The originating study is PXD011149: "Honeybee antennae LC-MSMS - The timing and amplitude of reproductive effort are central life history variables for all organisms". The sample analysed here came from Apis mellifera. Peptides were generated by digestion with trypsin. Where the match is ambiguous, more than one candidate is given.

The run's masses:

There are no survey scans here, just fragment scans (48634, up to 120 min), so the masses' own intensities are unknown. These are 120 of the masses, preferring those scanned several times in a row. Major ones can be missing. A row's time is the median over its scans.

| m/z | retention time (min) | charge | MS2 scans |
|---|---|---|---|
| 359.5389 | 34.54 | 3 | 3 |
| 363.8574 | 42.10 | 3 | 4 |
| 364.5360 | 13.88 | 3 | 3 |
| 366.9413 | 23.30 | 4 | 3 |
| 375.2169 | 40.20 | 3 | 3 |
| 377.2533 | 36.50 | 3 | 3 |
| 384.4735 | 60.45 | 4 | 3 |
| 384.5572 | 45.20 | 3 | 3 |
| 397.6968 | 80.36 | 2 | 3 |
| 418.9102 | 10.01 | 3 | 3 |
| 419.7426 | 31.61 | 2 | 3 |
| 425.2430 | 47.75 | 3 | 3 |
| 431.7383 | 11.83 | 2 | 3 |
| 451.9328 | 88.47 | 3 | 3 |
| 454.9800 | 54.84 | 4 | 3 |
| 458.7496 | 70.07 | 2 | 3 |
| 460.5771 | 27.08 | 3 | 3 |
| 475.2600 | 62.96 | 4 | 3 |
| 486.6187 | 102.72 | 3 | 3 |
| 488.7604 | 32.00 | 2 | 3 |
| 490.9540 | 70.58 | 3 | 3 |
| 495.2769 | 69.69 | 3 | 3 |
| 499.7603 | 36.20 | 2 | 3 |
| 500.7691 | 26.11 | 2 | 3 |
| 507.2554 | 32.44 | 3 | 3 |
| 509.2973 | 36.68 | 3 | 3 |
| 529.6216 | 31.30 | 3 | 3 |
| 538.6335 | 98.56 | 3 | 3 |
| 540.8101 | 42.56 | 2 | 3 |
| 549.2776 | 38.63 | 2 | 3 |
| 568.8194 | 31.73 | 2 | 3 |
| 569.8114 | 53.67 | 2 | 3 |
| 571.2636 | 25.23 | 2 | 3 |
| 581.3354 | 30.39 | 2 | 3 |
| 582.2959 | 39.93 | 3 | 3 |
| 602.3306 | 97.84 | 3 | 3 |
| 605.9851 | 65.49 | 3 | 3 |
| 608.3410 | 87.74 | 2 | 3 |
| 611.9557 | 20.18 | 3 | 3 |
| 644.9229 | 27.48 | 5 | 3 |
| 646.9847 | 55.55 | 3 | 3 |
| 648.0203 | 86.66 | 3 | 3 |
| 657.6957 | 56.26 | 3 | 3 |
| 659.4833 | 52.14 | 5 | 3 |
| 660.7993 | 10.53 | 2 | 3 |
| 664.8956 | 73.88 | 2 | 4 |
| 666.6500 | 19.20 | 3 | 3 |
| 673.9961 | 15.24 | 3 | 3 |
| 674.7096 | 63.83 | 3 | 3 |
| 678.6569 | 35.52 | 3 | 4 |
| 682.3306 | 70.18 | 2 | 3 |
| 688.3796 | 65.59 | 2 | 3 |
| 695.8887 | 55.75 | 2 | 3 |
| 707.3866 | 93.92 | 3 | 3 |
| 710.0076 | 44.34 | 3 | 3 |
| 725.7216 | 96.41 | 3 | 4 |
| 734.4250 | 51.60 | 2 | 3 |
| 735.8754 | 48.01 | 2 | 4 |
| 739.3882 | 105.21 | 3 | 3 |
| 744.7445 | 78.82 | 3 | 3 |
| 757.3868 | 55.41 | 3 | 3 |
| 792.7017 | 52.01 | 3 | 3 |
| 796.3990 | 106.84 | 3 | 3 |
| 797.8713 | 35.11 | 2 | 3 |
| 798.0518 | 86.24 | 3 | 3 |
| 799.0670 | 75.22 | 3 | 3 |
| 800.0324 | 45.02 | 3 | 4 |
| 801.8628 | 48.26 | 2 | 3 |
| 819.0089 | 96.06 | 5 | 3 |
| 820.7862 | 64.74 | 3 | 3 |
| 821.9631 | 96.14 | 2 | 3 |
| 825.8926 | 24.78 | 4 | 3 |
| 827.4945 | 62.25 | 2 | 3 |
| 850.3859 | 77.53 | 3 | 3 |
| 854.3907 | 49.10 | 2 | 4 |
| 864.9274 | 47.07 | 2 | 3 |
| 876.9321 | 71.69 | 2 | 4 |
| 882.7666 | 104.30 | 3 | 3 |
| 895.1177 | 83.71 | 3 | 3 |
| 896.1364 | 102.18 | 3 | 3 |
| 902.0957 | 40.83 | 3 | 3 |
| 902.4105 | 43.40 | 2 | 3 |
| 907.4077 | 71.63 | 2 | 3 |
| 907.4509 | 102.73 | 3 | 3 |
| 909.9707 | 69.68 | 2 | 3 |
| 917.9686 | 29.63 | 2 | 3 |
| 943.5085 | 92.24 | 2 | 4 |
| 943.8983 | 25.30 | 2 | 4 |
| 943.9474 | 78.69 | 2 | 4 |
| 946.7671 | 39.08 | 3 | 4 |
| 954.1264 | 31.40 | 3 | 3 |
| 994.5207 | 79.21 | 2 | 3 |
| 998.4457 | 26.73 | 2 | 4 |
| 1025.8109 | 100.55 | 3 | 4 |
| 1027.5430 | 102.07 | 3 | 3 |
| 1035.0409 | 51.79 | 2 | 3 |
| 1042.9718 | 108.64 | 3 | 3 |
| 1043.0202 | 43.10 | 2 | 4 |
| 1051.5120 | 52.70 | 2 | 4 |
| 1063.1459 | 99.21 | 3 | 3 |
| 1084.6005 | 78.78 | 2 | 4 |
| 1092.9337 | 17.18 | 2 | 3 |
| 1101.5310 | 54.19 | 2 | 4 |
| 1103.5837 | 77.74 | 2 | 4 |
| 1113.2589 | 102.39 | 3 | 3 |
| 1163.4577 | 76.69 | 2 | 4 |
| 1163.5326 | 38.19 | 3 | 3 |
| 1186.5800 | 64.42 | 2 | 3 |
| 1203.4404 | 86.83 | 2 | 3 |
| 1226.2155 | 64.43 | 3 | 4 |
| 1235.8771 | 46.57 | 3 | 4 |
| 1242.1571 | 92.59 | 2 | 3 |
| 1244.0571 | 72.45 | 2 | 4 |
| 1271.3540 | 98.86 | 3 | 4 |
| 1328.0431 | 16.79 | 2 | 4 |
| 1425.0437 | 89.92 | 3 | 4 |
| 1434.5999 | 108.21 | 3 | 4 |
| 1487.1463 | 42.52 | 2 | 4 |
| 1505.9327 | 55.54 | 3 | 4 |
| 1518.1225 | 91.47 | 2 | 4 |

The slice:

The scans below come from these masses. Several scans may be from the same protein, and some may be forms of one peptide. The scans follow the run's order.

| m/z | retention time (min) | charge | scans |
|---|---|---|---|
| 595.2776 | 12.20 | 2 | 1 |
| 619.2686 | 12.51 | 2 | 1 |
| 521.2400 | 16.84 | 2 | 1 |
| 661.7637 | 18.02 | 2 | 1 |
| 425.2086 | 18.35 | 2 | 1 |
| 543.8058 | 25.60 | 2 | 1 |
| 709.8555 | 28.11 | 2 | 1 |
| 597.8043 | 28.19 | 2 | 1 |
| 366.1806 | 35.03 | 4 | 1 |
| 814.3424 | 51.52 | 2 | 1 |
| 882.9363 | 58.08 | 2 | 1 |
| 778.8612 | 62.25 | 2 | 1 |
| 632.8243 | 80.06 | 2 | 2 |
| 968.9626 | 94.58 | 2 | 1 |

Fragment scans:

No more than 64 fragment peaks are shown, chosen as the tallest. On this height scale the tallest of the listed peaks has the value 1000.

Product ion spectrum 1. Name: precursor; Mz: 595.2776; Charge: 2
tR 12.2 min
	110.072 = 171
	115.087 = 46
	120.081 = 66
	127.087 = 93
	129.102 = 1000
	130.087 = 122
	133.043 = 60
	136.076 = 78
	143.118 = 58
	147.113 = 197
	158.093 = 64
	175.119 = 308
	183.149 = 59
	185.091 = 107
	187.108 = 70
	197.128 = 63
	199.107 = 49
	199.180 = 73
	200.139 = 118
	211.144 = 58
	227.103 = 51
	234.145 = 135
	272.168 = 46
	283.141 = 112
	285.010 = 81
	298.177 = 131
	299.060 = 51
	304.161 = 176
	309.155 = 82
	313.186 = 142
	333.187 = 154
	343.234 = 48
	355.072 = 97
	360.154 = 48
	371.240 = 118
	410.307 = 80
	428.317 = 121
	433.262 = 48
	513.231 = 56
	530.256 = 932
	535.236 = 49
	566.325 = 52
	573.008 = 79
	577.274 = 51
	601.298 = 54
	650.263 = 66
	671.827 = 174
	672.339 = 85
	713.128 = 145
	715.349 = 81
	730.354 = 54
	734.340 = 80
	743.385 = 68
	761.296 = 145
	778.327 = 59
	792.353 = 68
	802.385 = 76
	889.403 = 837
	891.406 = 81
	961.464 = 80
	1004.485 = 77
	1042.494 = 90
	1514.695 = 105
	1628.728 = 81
What it could be:
1. DGKPFDPEER, 90%
Protein: Obscurin isoform X1 (408830, A0A7M7LMT7)
Fragment ions:
imm. F 120.081
y1-NH3 158.093
y1 175.119
b3-H2O 283.141
y2 304.161
int PFD 360.154
y4-NH3 513.231
y4 530.256
y6 792.353
y7 889.403

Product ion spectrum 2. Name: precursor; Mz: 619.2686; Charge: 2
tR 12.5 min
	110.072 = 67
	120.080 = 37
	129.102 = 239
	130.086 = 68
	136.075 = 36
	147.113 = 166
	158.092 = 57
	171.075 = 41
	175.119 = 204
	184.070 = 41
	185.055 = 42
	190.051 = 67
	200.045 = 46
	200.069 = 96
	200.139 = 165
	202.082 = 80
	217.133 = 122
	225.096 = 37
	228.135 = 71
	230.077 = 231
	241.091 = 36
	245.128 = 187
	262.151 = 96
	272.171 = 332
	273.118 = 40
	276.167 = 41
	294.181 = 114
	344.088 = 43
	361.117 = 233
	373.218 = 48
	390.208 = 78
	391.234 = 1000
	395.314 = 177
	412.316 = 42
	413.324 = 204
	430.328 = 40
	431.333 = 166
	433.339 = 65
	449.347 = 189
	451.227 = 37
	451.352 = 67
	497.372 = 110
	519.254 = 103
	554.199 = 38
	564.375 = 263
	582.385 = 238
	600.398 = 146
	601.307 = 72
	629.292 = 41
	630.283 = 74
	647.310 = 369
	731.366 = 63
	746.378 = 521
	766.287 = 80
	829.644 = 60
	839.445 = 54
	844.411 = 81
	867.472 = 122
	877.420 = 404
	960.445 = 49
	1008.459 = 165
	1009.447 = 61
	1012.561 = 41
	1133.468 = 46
What it could be:
1. NDMMVQETNR, 99%
Protein: Obscurin isoform X1 (408830, A0A7M7LMT7)
Fragment ions:
y1-NH3 158.092
y1 175.119
a2 202.082
b2 230.077
b3-NH3 344.088
b3 361.117
y3 390.208
y4 519.254
y5-NH3 630.283
y5 647.310
y6 746.378
y7 877.420
y8 1008.459

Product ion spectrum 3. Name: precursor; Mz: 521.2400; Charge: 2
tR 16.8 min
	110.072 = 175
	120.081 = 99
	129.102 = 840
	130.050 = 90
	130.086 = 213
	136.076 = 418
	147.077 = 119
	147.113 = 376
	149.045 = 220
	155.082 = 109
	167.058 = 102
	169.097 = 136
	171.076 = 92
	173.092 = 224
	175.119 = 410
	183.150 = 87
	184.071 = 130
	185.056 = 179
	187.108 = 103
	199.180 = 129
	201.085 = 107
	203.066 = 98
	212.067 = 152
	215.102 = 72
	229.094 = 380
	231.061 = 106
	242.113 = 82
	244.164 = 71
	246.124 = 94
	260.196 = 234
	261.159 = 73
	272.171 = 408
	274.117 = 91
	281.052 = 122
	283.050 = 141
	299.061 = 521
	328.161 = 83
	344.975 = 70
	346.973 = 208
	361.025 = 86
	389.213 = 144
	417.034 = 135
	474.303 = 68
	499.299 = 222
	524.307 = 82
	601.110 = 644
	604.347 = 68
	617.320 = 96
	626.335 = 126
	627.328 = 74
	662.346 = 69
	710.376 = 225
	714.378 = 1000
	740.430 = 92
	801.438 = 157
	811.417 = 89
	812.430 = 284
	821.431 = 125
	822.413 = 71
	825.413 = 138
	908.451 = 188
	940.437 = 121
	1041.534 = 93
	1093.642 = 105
What it could be:
1. DDTGEYTLK, 99%
Protein: Obscurin isoform X1 (408830, A0A7M7LMT7)
Fragment ions:
y1-H2O 129.102
y1-NH3 130.086
imm. Y 136.076
y1 147.113
a2 203.066
b2 231.061
y2 260.196
y4 524.307
y6 710.376
y7 811.417

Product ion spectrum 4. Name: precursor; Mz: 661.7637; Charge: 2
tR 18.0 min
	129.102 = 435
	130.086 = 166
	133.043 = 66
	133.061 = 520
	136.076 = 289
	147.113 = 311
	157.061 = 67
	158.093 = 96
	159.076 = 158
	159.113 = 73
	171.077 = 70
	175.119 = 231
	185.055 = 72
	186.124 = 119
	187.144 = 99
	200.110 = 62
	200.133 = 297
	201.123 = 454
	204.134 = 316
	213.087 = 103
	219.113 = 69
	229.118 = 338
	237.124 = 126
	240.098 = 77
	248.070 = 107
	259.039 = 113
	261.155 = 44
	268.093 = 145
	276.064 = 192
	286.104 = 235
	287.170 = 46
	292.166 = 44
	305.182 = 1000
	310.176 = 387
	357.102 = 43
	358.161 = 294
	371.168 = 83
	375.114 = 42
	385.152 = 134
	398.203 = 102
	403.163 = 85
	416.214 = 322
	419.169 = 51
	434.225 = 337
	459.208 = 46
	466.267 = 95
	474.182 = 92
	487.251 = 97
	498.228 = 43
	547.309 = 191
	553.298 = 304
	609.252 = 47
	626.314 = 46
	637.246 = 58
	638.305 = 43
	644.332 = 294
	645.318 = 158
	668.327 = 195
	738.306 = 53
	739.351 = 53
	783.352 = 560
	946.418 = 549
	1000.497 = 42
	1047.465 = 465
What it could be:
1. DC[+57.0215]TYDDSGVYK, 99%
Protein: Obscurin isoform X1 (408830, A0A7M7LMT7)
Fragment ions:
y1-H2O 129.102
y1-NH3 130.086
imm. C(cam) 133.043
imm. Y 136.076
y1 147.113
a2 248.070
b2 276.064
y2-H2O 292.166
y2 310.176
int DDSG 375.114
y4 466.267
y5 553.298
y6 668.327
y7 783.352
y8 946.418
y9 1047.465

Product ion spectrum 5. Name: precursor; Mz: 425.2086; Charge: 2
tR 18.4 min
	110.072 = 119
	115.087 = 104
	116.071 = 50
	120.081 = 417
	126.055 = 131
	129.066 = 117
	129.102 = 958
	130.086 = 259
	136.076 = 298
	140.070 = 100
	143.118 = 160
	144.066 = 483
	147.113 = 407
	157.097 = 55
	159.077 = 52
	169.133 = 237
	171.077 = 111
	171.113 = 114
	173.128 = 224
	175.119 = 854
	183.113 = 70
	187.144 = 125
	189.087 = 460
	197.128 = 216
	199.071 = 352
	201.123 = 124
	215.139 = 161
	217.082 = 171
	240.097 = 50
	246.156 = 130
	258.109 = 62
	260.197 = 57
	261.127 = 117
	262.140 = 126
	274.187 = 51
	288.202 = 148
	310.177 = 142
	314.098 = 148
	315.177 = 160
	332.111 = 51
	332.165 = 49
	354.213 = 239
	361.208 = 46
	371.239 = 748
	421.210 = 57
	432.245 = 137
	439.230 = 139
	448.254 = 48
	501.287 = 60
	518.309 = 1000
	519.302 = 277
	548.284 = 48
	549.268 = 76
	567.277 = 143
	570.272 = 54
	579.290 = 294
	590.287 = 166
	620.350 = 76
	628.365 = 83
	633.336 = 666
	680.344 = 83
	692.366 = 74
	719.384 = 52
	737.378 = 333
What it could be:
1. DTDFPVR, 99%
Protein: Obscurin isoform X1 (408830, A0A7M7LMT7)
Fragment ions:
imm. F 120.081
y1 175.119
a2 189.087
b2-H2O 199.071
b2 217.082
y2 274.187
b3-H2O 314.098
b3 332.111
y3-NH3 354.213
y3 371.239
y4-NH3 501.287
y4 518.309
y5 633.336

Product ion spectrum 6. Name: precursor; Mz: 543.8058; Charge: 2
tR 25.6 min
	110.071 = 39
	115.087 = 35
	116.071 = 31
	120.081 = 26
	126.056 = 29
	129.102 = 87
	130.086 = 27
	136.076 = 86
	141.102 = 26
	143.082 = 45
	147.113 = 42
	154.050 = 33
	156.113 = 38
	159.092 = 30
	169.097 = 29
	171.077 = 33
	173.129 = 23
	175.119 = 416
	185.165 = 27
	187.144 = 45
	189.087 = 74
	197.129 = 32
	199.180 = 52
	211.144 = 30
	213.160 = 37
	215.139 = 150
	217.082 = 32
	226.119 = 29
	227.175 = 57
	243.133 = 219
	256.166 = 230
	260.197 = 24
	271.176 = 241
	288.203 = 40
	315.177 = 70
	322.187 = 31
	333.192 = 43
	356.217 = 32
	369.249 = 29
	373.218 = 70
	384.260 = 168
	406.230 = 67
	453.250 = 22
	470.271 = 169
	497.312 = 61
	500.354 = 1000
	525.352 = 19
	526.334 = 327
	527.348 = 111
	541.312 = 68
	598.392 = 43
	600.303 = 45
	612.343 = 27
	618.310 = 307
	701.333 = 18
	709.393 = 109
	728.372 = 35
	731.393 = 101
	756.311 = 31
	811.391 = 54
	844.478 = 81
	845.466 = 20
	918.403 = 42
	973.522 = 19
What it could be:
1. IEILPDGTTK, 99%
Protein: Obscurin isoform X1 (408830, A0A7M7LMT7)
Fragment ions:
y1-H2O 129.102
y1-NH3 130.086
y1 147.113
a2 215.139
b2 243.133
b3 356.217
y4 406.230
y6-H2O 600.303
y6 618.310
y7 731.393
y8 844.478
y9 973.522
Likely co-fragmented peptide: SEGWDKVDPAAPPTR (3+), giving y1 175.119, b2 217.082, y3 373.218, y4 470.271, y5 541.312, y6 612.343

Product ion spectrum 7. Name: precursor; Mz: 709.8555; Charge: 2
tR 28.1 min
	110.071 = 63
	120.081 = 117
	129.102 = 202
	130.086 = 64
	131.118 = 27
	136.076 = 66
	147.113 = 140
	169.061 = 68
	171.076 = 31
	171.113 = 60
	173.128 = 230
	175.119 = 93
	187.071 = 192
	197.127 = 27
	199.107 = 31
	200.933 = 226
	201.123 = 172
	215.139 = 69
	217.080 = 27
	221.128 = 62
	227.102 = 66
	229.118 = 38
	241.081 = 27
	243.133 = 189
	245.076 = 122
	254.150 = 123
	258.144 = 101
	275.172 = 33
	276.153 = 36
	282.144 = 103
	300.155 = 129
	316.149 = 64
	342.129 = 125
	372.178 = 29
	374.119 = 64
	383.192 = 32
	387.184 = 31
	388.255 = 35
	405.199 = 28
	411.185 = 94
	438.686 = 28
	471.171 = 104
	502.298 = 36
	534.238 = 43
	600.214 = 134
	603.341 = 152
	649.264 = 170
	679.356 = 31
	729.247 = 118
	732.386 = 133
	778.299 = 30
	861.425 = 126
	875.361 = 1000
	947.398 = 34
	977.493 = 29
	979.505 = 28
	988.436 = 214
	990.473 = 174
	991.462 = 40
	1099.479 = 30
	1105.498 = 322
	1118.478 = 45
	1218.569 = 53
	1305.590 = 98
What it could be:
1. ISIDEEETNLQK, 99%
Protein: Obscurin isoform X1 (408830, A0A7M7LMT7)
Fragment ions:
y1-H2O 129.102
y1-NH3 130.086
y1 147.113
a2 173.128
b2 201.123
y2-NH3 258.144
y2 275.172
int SID 316.149
int DEE 374.119
y3 388.255
y4 502.298
y5 603.341
y6 732.386
y7 861.425
y8 990.473
y9 1105.498
y10 1218.569

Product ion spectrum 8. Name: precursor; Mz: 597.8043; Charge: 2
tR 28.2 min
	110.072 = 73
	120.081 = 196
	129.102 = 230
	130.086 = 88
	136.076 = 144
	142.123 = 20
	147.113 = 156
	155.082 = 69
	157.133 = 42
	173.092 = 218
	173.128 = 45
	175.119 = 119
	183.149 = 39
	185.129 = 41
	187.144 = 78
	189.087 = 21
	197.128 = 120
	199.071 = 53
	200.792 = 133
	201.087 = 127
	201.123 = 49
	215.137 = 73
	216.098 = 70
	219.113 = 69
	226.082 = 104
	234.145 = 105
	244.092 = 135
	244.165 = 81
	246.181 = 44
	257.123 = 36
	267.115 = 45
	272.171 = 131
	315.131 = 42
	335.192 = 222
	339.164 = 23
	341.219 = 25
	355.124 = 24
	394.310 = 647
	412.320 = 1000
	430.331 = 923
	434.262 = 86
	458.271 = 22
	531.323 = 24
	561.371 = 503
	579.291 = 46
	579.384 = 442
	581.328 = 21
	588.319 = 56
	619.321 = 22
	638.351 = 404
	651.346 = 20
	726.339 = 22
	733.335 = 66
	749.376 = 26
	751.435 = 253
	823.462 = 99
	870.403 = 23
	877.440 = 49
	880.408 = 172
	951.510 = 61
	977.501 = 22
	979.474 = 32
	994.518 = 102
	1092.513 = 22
What it could be:
1. AENELGFVTSK, 99%
Protein: Obscurin isoform X1 (408830, A0A7M7LMT7)
Fragment ions:
imm. F 120.081
y1-H2O 129.102
y1-NH3 130.086
y1 147.113
a2 173.092
b2 201.087
y2 234.145
b3 315.131
y3 335.192
y4 434.262
y5 581.328
y6 638.351
y7 751.435
y9-NH3 977.501
y9 994.518

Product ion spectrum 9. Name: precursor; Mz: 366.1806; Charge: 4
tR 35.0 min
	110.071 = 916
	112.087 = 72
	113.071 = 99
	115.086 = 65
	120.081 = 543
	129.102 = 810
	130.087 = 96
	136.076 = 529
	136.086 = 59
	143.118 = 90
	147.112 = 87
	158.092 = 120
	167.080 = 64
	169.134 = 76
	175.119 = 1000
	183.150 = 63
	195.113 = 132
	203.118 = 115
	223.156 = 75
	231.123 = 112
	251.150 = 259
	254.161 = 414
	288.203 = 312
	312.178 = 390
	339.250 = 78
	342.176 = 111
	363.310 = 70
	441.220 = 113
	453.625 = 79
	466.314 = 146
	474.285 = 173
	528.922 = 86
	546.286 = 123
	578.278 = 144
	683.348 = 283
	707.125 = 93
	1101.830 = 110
What it could be:
1. RPLVEEC[+57.0215]HEHR, 99%
Protein: Obscurin isoform X1 (408830, A0A7M7LMT7)
Fragment ions:
imm. H 110.071
imm. R-NH3 112.087
y1-NH3 158.092
y1 175.119
b2 254.161
y2 312.178
a3 339.250
y3 441.220
b4 466.314
y4 578.278

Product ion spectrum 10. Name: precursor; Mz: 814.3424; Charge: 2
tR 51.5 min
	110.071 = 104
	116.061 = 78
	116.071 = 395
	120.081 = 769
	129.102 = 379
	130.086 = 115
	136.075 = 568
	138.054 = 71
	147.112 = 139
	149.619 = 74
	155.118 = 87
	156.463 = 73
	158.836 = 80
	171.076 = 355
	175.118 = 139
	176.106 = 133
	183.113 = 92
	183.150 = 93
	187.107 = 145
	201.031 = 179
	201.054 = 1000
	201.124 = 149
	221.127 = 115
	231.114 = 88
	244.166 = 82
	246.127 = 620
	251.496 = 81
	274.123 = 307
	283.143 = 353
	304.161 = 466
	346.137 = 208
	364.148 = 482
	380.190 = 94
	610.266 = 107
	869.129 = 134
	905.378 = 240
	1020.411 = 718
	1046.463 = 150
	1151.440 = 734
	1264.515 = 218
What it could be:
1. FTDIMDEEIDDER, 99%
Protein: Obscurin isoform X1 (408830, A0A7M7LMT7)
Fragment ions:
imm. F 120.081
y1 175.118
a2 221.127
b2-H2O 231.114
y2 304.161
b3-H2O 346.137
b3 364.148
y7 905.378
y8 1020.411
y9 1151.440
y10 1264.515

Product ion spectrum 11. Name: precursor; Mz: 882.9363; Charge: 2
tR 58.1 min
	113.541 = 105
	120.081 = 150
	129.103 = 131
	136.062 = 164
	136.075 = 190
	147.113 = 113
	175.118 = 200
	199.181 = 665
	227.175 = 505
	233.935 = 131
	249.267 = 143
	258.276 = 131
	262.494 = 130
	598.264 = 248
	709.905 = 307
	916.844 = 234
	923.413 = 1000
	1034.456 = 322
What it could be:
1. LIIDC[+57.0215]VQPLDC[+57.0215]GAYK, 90%
Protein: Obscurin isoform X1 (408830, A0A7M7LMT7)
Fragment ions:
y1-H2O 129.103
imm. Y 136.075
y1 147.113
a2 199.181
b2 227.175
y5 598.264
y8 923.413
y9-NH3 1034.456

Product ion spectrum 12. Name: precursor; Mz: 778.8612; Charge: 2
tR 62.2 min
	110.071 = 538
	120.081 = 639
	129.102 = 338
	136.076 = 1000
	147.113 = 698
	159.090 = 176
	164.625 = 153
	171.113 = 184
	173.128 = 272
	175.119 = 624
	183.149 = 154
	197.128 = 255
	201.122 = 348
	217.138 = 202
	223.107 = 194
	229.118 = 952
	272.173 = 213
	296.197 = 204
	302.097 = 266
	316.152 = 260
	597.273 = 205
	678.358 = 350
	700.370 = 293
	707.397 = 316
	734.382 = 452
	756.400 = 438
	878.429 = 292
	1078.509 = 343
What it could be:
1. LDSYAEAEAMLESK, 90%
Protein: Obscurin isoform X1 (408830, A0A7M7LMT7)
Fragment ions:
y1-H2O 129.102
imm. Y 136.076
y1 147.113
a2 201.122
b2 229.118
b3 316.152
y8 878.429
y10 1078.509

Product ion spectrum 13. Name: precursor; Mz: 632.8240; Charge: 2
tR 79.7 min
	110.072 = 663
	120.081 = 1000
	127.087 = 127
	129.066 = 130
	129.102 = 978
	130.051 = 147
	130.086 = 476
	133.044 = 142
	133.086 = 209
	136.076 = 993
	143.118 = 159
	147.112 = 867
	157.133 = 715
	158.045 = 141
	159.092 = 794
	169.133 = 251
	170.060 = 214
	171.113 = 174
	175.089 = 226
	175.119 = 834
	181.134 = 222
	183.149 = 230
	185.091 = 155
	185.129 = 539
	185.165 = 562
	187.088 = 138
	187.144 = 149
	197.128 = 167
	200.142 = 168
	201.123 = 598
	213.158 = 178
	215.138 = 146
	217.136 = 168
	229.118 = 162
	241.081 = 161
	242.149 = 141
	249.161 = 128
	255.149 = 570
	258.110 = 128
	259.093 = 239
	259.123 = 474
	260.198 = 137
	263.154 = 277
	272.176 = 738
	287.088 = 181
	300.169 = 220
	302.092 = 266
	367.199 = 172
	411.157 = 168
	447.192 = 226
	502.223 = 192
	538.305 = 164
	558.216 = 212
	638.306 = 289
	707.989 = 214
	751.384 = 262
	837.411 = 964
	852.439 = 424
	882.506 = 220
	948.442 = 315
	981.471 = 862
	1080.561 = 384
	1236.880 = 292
What it could be:
1. WLQPSDFMIK, 99%
Protein: Obscurin isoform X1 (408830, A0A7M7LMT7)
Fragment ions:
imm. F 120.081
y1-H2O 129.102
y1-NH3 130.086
y1 147.112
imm. W 159.092
y2 260.198
a2 272.176
b2 300.169
y4 538.305
y7 837.411
y8-NH3 948.442

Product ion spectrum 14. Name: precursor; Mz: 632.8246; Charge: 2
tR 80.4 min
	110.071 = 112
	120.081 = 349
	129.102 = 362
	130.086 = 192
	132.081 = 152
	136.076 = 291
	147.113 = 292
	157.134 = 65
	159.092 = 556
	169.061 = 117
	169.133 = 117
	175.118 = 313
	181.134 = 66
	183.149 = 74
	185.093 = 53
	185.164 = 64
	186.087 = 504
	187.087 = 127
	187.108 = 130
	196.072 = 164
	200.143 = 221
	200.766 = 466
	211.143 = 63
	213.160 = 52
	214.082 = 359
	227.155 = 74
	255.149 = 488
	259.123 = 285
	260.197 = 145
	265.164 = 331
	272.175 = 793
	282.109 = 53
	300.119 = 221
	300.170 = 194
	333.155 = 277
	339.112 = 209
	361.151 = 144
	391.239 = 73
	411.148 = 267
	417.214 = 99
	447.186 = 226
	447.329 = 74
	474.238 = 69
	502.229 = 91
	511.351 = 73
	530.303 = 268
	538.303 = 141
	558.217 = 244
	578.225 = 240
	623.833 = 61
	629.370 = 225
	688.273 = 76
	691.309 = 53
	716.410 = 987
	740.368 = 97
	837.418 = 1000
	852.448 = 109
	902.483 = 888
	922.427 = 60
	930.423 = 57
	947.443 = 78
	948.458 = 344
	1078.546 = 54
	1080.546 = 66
The same precursor as scan 13. Recurring here: that scan's b2, y1, y2, y4 and y7.
What it could be:
1. WLQPSDFMIK, 99%
Protein: Obscurin isoform X1 (408830, A0A7M7LMT7)
Fragment ions:
imm. F 120.081
y1-H2O 129.102
y1-NH3 130.086
y1 147.113
imm. W 159.092
y2 260.197
a2 272.175
int PSD-H2O 282.109
int PSD 300.119
b2 300.170
y3 391.239
int PSDF 447.186
y8-H2O++ 474.238
y4 538.303
int PSDFM 578.225
int PSDFMI 691.309
y6 740.368
y7 837.418
y8-NH3 948.458
y9 1078.546

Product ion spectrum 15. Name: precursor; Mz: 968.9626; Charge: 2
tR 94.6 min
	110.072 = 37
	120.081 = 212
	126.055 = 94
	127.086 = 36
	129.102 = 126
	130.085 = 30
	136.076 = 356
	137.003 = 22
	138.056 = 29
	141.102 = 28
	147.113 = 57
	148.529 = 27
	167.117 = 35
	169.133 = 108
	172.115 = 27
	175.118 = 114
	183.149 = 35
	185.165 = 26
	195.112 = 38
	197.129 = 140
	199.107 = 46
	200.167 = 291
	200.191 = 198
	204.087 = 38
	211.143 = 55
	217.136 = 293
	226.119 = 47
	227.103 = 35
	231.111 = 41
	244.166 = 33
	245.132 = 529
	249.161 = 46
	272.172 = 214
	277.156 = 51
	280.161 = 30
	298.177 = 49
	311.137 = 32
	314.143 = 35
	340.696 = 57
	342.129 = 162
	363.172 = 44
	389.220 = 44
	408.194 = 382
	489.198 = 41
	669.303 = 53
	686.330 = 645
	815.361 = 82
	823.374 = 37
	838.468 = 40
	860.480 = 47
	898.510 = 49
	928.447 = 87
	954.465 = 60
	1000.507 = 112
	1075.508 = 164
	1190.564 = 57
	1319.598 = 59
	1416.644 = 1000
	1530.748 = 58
What it could be:
1. MLYLPEDFLEPGMEPR, 99%
Protein: Obscurin isoform X1 (408830, A0A7M7LMT7)
Fragment ions:
imm. F 120.081
imm. Y 136.076
y1 175.118
int LP-CO 183.149
int PE-CO 199.107
int LP 211.143
a2 217.136
int PE 227.103
b2 245.132
int LY-CO 249.161
y2 272.172
int LY 277.156
int PED 342.129
b3 408.194
int PEDF 489.198
y6-NH3 669.303
y6 686.330
y7 815.361
y8 928.447
y9 1075.508
y10 1190.564
y11 1319.598
y12 1416.644

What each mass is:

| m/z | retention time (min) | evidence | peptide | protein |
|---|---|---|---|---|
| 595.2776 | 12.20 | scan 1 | DGKPFDPEER | Obscurin isoform X1 (A0A7M7LMT7) |
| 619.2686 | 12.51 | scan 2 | NDMMVQETNR | Obscurin isoform X1 (A0A7M7LMT7) |
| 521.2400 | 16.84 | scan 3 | DDTGEYTLK | Obscurin isoform X1 (A0A7M7LMT7) |
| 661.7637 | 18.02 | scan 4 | DC[+57.0215]TYDDSGVYK | Obscurin isoform X1 (A0A7M7LMT7) |
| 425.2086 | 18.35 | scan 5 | DTDFPVR | Obscurin isoform X1 (A0A7M7LMT7) |
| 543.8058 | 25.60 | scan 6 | IEILPDGTTK | Obscurin isoform X1 (A0A7M7LMT7) |
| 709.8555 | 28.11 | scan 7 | ISIDEEETNLQK | Obscurin isoform X1 (A0A7M7LMT7) |
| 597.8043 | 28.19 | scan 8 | AENELGFVTSK | Obscurin isoform X1 (A0A7M7LMT7) |
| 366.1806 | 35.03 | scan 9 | RPLVEEC[+57.0215]HEHR | Obscurin isoform X1 (A0A7M7LMT7) |
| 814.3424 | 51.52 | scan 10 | FTDIMDEEIDDER | Obscurin isoform X1 (A0A7M7LMT7) |
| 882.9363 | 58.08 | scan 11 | LIIDC[+57.0215]VQPLDC[+57.0215]GAYK | Obscurin isoform X1 (A0A7M7LMT7) |
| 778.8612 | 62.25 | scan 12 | LDSYAEAEAMLESK | Obscurin isoform X1 (A0A7M7LMT7) |
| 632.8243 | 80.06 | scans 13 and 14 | WLQPSDFMIK | Obscurin isoform X1 (A0A7M7LMT7) |
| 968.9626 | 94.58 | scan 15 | MLYLPEDFLEPGMEPR | Obscurin isoform X1 (A0A7M7LMT7) |

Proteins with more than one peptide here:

- Scans 1, 2, 3, 4, 5, 6, 7, 8, 9, 10, 11, 12, 13, 14 and 15: 14 peptides of Obscurin isoform X1 (408830, A0A7M7LMT7). These scans cover residues 2347-2362, 2368-2377, 2891-2901, 2928-2939, 3481-3489, 3753-3777, 4161-4171, 5041-5047, 5084-5096, 5122-5135, 5177-5186 and 5627-5647 of its 5706 residues.